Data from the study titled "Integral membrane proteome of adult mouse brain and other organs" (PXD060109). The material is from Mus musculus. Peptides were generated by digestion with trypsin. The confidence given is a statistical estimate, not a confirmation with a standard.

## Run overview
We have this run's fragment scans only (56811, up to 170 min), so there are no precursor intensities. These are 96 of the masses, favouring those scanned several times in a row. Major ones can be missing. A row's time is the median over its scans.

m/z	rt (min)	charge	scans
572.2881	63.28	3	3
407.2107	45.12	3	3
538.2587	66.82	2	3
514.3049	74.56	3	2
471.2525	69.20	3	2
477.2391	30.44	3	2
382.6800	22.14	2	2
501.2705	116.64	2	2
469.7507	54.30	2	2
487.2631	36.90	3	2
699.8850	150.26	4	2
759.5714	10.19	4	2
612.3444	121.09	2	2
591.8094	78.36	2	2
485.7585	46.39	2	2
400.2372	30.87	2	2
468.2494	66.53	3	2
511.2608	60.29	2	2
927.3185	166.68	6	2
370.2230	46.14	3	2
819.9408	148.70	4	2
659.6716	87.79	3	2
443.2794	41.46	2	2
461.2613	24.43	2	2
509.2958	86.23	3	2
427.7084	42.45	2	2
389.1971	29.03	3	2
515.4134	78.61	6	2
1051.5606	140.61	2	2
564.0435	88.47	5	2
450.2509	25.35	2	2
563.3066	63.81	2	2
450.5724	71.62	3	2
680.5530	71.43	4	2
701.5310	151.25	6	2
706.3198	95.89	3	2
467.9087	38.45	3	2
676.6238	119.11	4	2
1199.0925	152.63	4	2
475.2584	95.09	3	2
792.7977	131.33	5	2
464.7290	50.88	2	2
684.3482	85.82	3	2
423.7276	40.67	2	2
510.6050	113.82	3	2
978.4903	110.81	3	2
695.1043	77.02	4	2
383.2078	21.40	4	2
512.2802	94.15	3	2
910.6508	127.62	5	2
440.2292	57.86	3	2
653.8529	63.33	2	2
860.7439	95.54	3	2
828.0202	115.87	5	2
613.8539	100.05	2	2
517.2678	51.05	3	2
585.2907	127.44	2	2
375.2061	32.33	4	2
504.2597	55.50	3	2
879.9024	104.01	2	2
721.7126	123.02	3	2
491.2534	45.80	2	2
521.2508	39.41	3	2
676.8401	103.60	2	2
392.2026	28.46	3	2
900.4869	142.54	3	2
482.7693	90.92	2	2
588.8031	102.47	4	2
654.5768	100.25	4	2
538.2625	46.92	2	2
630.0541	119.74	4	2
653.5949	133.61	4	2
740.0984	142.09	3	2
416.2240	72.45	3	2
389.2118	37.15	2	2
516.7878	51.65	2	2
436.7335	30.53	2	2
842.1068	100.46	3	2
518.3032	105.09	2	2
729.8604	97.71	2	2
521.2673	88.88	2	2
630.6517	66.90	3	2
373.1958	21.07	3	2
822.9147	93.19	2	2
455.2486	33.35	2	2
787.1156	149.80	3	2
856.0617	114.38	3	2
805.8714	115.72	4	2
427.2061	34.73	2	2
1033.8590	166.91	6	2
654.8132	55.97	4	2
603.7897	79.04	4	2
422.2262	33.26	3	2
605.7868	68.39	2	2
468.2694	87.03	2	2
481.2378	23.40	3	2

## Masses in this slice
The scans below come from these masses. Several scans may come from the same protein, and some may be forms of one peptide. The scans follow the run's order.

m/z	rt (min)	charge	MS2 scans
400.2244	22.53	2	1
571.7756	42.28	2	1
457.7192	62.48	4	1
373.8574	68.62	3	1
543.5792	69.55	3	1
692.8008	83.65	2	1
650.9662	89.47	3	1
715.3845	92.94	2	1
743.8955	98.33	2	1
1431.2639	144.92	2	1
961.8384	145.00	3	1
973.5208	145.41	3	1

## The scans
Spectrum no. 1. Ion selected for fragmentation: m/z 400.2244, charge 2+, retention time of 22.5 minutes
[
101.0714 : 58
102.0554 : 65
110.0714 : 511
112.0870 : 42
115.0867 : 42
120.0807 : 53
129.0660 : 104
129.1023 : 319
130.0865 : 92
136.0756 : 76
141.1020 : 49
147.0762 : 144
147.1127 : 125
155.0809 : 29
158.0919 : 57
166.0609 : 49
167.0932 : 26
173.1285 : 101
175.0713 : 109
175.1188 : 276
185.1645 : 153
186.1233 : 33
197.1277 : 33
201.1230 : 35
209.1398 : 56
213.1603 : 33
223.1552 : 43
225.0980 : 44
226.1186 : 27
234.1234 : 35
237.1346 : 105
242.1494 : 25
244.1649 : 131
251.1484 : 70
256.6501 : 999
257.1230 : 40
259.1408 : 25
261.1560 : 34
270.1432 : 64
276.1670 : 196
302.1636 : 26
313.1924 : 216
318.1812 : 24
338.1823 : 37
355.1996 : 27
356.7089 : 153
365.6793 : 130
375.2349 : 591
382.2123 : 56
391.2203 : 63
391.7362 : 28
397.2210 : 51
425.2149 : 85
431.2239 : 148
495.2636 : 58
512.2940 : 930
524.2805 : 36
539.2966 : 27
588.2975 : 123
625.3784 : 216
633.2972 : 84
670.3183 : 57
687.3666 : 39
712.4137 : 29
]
Plausible peptides:
* SSIHVTR (confidence 99%)
Ion assignments:
110.0714  H immonium
112.0870  R-NH3 immonium
147.0762  a2
158.0919  y1-NH3
173.1285  internal SI-CO
175.0713  b2
175.1188  y1
201.1230  internal SI
209.1398  internal HV-CO
223.1552  internal IH-CO
237.1346  internal HV
251.1484  internal IH
256.6501  y4²⁺
259.1408  y2-NH3
270.1432  b3-H2O
276.1670  y2
313.1924  y5²⁺
338.1823  internal SIH
356.7089  y6²⁺
375.2349  y3
391.2203  parent-H2O²⁺
397.2210  a4
425.2149  b4
495.2636  y4-NH3
512.2940  y4
524.2805  b5
625.3784  y5
712.4137  y6

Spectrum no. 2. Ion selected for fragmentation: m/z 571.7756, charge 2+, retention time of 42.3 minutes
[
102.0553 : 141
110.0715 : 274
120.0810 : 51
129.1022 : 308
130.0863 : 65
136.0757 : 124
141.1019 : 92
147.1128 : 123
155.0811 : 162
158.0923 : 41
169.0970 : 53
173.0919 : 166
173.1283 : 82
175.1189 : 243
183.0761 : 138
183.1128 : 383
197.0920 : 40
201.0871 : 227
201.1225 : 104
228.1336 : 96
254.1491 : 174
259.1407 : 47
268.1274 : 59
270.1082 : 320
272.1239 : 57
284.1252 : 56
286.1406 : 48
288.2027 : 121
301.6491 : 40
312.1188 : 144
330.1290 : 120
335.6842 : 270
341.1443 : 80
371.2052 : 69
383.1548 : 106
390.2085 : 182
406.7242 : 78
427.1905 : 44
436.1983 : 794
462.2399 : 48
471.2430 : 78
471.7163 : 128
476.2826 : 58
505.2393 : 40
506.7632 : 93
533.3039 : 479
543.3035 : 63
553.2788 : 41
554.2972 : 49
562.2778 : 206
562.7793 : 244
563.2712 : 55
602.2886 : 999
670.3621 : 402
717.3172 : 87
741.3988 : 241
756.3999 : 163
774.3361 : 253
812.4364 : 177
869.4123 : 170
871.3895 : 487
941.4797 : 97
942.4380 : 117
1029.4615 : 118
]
Plausible peptides:
* ISAPGDPDSAGR (confidence 99%)
Ion assignments:
141.1019  internal AP-CO
155.0811  internal PG
158.0923  y1-NH3
169.0970  internal AP
173.1283  a2
175.1189  y1
183.1128  b2-H2O
201.1225  b2
254.1491  b3-H2O
270.1082  internal PGD
301.6491  y6²⁺
341.1443  internal APGD
390.2085  y4
427.1905  y9-H2O²⁺
436.1983  y9²⁺
471.7163  y10²⁺
505.2393  y5
602.2886  y6
717.3172  y7
774.3361  y8
871.3895  y9
1029.4615  y11

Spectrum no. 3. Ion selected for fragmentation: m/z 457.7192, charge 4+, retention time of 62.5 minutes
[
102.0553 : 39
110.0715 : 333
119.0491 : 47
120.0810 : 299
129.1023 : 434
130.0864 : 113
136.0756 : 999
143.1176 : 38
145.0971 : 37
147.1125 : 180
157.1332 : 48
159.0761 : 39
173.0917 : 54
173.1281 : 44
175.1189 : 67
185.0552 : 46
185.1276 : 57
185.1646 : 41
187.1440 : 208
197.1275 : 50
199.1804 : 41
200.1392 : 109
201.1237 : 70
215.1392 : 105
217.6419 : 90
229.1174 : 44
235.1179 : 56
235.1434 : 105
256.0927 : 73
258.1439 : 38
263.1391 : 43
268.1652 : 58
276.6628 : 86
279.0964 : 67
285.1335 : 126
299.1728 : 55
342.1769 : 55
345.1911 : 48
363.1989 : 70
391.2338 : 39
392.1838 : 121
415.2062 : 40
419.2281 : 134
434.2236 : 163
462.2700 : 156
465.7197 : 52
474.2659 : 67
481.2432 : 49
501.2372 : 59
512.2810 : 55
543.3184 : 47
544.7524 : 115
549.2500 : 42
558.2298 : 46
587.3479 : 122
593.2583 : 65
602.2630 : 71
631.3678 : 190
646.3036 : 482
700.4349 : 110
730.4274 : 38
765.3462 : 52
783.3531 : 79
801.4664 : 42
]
Plausible peptides:
* AKYVYDSAFHPDTGEK (confidence 99%)
Ion assignments:
102.0553  E immonium
110.0715  H immonium
120.0810  F immonium
129.1023  y1-H2O
130.0864  y1-NH3
136.0756  Y immonium
147.1125  y1
159.0761  internal SA
200.1392  b2
235.1179  internal HP
235.1434  internal YV-CO
258.1439  y2-H2O
263.1391  internal YV
279.0964  internal YD
285.1335  internal FH
345.1911  b3-H2O
363.1989  b3
391.2338  internal KYV
392.1838  y7²⁺
434.2236  y4
462.2700  b4
465.7197  y8²⁺
501.2372  y9²⁺
544.7524  y10²⁺
549.2500  y5
593.2583  y11-H2O²⁺
602.2630  y11²⁺
646.3036  y6
765.3462  y7-H2O

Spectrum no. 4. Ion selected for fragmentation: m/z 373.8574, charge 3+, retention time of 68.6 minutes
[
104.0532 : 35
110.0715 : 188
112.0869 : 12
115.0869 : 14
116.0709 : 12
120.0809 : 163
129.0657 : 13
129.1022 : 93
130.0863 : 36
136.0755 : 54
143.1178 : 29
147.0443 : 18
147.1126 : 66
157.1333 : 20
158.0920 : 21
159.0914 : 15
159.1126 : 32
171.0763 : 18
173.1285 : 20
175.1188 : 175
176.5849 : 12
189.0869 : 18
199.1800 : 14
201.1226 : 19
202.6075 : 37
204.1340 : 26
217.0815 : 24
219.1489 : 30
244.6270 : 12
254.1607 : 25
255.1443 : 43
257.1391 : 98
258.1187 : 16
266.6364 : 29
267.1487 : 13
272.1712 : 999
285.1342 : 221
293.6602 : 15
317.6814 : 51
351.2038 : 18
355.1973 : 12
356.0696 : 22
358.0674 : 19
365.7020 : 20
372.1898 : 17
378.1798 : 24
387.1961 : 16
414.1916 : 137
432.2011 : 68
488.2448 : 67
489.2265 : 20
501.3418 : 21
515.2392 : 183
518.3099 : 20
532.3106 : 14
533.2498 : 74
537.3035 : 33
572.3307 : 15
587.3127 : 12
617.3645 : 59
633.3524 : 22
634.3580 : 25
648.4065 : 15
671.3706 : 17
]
Plausible peptides:
* HFFTVTDPR (confidence 99%)
Ion assignments:
110.0715  H immonium
112.0869  R-NH3 immonium
120.0809  F immonium
158.0920  y1-NH3
173.1285  internal TV-CO
175.1188  y1
189.0869  internal TD-CO
201.1226  internal TV
217.0815  internal TD
244.6270  y4²⁺
254.1607  y2-H2O
255.1443  y2-NH3
257.1391  a2
272.1712  y2
285.1342  b2
387.1961  y3
414.1916  b3-H2O
432.2011  b3
488.2448  y4
515.2392  b4-H2O
533.2498  b4
587.3127  y5

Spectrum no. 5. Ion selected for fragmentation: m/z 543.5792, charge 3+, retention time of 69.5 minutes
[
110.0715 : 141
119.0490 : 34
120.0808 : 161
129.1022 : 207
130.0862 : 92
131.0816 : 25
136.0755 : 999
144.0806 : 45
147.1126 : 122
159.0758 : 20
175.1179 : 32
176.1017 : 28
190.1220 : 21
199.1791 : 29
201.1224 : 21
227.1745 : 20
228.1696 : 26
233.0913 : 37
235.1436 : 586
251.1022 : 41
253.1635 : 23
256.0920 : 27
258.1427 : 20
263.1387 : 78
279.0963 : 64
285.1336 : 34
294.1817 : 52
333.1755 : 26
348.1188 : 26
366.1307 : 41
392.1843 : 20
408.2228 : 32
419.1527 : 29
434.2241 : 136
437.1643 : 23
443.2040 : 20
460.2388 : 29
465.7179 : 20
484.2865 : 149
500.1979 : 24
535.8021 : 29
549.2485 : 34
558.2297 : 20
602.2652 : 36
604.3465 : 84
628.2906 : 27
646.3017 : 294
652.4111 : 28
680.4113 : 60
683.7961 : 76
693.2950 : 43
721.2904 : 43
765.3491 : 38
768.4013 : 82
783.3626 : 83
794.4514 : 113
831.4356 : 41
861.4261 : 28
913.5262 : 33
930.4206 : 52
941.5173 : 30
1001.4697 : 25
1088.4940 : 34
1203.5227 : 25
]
Against scan 3, the neutral mass is about 199.13 Da lighter. Shared peaks include scan 3's y1, y4, y5, y6, y7²⁺, y8²⁺ and y11²⁺. Shifted by that mass: scan 3's b4 to 263.1387 (b2 here).
Plausible peptides:
* YVYDSAFHPDTGEK (confidence 99%)
Ion assignments:
110.0715  H immonium
120.0808  F immonium
129.1022  y1-H2O
130.0862  y1-NH3
131.0816  internal SA-CO
136.0755  Y immonium
147.1126  y1
159.0758  internal SA
235.1436  a2
251.1022  internal YD-CO
258.1427  y2-H2O
263.1387  b2
279.0963  internal YD
285.1336  internal FH
333.1755  y3
348.1188  internal YDS-H2O
366.1307  internal YDS
392.1843  y7²⁺
434.2241  y4
437.1643  internal YDSA
443.2040  internal SAFH
465.7179  y8²⁺
500.1979  internal PDTGE
549.2485  y5
602.2652  y11²⁺
628.2906  y6-H2O
646.3017  y6
683.7961  y12²⁺
765.3491  y7-H2O
783.3626  y7
930.4206  y8
1001.4697  y9
1088.4940  y10
1203.5227  y11
Another precursor seems to contribute: LRVDPVNFK [z=2] - y2 294.1817, y3 408.2228, b4 484.2865, y5 604.3465, b6 680.4113, b7 794.4514, b8 941.5173

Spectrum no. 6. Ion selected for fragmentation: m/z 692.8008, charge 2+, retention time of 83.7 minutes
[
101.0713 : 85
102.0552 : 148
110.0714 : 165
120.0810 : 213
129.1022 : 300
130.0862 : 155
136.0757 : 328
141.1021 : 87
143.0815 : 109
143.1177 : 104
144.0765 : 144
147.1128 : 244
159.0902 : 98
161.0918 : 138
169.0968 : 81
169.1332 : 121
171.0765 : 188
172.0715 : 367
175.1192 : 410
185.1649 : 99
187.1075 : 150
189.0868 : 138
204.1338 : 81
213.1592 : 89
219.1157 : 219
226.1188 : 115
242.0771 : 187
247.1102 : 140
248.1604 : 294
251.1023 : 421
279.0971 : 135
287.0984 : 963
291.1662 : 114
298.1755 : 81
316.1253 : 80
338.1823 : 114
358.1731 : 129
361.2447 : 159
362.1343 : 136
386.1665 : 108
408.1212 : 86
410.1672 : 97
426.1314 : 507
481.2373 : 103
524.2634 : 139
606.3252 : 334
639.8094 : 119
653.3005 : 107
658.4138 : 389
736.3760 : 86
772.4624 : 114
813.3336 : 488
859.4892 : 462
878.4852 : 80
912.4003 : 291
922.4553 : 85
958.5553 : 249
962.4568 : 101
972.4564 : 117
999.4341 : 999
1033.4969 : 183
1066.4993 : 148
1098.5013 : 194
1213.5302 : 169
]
Plausible peptides: not identified

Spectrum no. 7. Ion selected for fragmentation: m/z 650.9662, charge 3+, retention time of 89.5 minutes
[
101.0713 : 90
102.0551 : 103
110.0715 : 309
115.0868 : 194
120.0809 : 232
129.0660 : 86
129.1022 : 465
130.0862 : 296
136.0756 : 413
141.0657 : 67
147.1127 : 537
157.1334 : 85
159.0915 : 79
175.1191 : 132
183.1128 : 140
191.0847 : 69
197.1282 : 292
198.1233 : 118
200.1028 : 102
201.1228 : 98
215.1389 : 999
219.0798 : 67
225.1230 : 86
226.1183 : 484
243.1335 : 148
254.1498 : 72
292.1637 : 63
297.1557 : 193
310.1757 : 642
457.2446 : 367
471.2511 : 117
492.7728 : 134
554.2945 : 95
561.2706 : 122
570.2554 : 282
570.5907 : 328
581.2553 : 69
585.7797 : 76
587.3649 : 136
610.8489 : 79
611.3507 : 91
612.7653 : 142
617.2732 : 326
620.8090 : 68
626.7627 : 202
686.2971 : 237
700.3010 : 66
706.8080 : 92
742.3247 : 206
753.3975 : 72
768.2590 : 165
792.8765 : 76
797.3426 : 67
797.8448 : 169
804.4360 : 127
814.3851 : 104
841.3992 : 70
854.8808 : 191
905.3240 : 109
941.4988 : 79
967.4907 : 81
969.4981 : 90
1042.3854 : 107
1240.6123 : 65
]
Plausible peptides: not identified

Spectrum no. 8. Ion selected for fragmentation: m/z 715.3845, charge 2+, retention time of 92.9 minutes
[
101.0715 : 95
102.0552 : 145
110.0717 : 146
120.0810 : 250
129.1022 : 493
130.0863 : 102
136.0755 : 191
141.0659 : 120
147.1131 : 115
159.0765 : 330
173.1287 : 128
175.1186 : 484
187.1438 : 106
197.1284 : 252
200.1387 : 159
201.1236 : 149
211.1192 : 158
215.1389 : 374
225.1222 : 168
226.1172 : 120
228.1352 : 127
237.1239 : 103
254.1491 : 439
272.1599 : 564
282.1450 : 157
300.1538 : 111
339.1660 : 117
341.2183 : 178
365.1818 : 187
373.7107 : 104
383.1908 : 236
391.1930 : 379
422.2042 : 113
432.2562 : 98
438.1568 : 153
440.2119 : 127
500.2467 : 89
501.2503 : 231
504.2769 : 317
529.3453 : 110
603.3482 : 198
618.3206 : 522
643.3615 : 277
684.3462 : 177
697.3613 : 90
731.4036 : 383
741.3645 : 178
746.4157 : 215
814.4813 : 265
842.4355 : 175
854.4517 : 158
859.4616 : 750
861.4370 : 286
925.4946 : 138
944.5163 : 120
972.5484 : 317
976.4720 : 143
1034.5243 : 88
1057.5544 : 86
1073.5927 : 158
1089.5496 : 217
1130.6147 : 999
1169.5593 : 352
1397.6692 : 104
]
Plausible peptides:
* NLLLSGEQLEASR (confidence 90%)
Ion assignments:
101.0715  Q immonium
102.0552  E immonium
175.1186  y1
200.1387  a2
228.1352  b2
341.2183  b3
976.4720  y9
1089.5496  y10

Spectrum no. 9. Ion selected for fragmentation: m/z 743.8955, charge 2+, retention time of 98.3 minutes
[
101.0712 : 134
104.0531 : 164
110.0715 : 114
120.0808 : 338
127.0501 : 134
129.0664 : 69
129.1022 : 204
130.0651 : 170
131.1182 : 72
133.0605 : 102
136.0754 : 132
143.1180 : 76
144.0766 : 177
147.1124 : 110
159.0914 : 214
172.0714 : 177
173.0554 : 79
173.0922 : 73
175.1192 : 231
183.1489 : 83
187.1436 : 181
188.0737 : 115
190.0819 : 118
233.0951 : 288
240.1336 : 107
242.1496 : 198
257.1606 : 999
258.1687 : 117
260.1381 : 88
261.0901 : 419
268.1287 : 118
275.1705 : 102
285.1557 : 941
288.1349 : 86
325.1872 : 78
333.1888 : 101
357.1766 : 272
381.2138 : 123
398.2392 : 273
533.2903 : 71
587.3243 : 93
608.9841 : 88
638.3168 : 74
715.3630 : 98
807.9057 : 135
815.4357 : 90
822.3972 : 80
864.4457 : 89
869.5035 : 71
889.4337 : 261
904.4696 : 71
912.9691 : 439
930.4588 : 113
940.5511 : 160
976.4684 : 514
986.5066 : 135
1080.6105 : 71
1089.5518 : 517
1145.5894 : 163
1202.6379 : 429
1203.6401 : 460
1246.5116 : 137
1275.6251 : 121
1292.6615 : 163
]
Against scan 8, this peptide measures about 57.02 Da heavier. The peaks in common include scan 8's y1, y9 and y10. Moved by the same mass: that scan's b2 to 285.1557, b3 to 398.2392.
Plausible peptides:
* (+57.02)-NLLLSGEQLEASR (confidence 70%)
* other (confidence 30%)
Ion assignments:
101.0712  Q immonium
144.0766  a1
172.0714  b1
175.1192  y1
257.1606  a2
268.1287  b2-NH3
285.1557  b2
333.1888  y3
381.2138  b3-NH3
398.2392  b3
889.4337  y8
976.4684  y9
1089.5518  y10
1202.6379  y11
1203.6401  y11 iso1

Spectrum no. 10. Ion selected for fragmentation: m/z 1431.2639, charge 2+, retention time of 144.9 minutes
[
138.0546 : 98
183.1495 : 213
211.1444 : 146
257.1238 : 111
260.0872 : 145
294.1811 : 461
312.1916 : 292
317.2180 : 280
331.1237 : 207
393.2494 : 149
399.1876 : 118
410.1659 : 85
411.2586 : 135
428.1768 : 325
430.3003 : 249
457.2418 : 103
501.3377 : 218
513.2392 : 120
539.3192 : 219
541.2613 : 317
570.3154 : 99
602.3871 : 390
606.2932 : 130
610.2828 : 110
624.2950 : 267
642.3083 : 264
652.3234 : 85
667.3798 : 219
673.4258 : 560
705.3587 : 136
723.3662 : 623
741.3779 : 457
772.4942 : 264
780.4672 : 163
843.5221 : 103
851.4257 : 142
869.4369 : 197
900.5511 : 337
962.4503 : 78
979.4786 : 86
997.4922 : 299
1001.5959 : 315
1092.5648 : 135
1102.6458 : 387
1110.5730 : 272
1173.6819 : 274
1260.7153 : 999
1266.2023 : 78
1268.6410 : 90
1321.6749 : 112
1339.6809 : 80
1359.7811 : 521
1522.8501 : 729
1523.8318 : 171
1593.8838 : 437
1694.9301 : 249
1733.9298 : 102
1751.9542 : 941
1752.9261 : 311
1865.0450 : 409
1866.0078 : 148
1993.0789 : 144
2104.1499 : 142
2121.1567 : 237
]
Plausible peptides:
* SGDAPITVQQLGTAYVSATTGAVATALGLK (confidence 99%)
Ion assignments:
183.1495  internal PI-CO
211.1444  internal PI
257.1238  internal QQ
260.0872  b3
294.1811  internal PIT-H2O
312.1916  internal PIT
317.2180  y3
331.1237  b4
410.1659  b5-H2O
411.2586  internal PITV
428.1768  b5
430.3003  y4
457.2418  internal TVQQ
501.3377  y5
539.3192  internal PITVQ
541.2613  b6
602.3871  y6
624.2950  b7-H2O
642.3083  b7
667.3798  internal PITVQQ
673.4258  y7
723.3662  b8-H2O
741.3779  b8
772.4942  y8
843.5221  y9
851.4257  b9-H2O
869.4369  b9
900.5511  y10
979.4786  b10-H2O
997.4922  b10
1001.5959  y11
1092.5648  b11-H2O
1102.6458  y12
1110.5730  b11
1173.6819  y13
1260.7153  y14
1266.2023  y26²⁺
1268.6410  b13
1321.6749  b14-H2O
1339.6809  b14
1359.7811  y15
1522.8501  y16
1593.8838  y17
1694.9301  y18
1733.9298  y19-H2O
1751.9542  y19
1865.0450  y20
1993.0789  y21
2121.1567  y22

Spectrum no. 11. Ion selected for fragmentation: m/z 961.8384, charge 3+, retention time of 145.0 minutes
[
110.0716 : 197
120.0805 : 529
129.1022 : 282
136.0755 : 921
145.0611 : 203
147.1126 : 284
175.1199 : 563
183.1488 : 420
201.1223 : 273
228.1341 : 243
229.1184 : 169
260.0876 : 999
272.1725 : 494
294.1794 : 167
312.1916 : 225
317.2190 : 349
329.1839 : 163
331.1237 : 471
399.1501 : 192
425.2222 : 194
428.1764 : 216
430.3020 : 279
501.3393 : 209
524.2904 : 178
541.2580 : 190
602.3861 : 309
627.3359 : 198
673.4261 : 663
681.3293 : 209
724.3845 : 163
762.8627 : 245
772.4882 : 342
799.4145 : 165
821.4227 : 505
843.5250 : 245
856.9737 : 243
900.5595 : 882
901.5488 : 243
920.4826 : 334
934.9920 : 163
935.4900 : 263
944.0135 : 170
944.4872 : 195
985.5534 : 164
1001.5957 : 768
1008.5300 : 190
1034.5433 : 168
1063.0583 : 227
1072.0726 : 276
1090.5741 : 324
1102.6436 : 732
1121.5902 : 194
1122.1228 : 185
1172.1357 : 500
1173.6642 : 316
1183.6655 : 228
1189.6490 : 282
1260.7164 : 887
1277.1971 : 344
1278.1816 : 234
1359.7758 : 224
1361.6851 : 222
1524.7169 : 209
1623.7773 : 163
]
Plausible peptides: unknown

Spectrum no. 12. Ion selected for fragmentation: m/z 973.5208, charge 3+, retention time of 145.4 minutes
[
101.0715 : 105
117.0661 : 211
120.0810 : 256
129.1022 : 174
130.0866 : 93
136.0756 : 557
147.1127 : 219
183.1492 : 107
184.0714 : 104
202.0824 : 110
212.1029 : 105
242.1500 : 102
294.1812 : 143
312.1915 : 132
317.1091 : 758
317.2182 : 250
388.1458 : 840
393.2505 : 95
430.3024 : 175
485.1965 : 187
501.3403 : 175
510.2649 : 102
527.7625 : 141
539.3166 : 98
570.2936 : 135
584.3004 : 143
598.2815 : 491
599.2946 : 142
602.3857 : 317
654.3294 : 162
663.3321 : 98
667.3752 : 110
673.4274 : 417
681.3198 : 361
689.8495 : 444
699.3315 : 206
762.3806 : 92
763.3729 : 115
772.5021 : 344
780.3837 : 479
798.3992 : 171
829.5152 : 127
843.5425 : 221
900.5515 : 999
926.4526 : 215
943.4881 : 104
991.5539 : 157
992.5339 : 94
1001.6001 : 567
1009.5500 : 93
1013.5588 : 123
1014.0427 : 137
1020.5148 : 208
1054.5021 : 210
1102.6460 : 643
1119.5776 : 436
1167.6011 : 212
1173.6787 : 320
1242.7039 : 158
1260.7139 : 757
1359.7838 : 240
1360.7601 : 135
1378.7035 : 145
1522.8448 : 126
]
Against scan 10, this peptide measures about 57.03 Da heavier. The peaks in common include scan 10's y7, y10, y11, y12, y13, y14, y15 and y16. Shifted by that mass: that scan's b3 to 317.1091, b4 to 388.1458, b5 to 485.1965, b6 to 598.2815, b7 to 699.3315.
Plausible peptides:
* (+57.02)-SGDAPITVQQLGTAYVSATTGAVATALGLK (confidence 70%)
* other (confidence 30%)
Ion assignments:
101.0715  Q immonium
117.0661  a1
129.1022  y1-H2O
130.0866  y1-NH3
136.0756  Y immonium
147.1127  y1
184.0714  b2-H2O
202.0824  b2
242.1500  internal QL
294.1812  internal PIT-H2O
312.1915  internal PIT
317.1091  b3
317.2182  y3
388.1458  b4
430.3024  y4
485.1965  b5
501.3403  y5
539.3166  internal PITVQ
598.2815  b6
602.3857  y6
667.3752  internal PITVQQ
673.4274  y7
681.3198  b7-H2O
699.3315  b7
780.3837  b8-H2O
798.3992  b8
900.5515  y10
926.4526  b9
1001.6001  y11
1102.6460  y12
1167.6011  b11
1173.6787  y13
1242.7039  y14-H2O
1260.7139  y14
1359.7838  y15
1378.7035  b14-H2O
1522.8448  y16

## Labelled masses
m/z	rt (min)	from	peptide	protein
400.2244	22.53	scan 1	SSIHVTR	Sfxn3
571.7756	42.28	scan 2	ISAPGDPDSAGR	Tmppe
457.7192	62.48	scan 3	AKYVYDSAFHPDTGEK	Sfxn3
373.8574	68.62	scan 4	HFFTVTDPR	Sfxn3 (or a close relative)
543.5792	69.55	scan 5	YVYDSAFHPDTGEK	Sfxn3
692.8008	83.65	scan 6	unknown	-
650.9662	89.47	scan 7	unknown	-
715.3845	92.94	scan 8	NLLLSGEQLEASR	Sfxn3
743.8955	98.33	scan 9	(+57.02)-NLLLSGEQLEASR (uncertain)	Sfxn3, if the peptide is right
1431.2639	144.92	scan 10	SGDAPITVQQLGTAYVSATTGAVATALGLK	Sfxn3
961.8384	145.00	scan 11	unknown	-
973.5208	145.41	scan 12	(+57.02)-SGDAPITVQQLGTAYVSATTGAVATALGLK (uncertain)	Sfxn3, if the peptide is right

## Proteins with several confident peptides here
- Scans 1, 3, 4, 5, 8 and 10: 6 peptides of Sideroflexin-3 (Sfxn3, Q91V61). These scans cover residues 26-47, 70-85, 136-165 and 290-296 of its 321 residues. 1 of the peptides could also come from a close relative. Scans 9 and 12 may belong here too.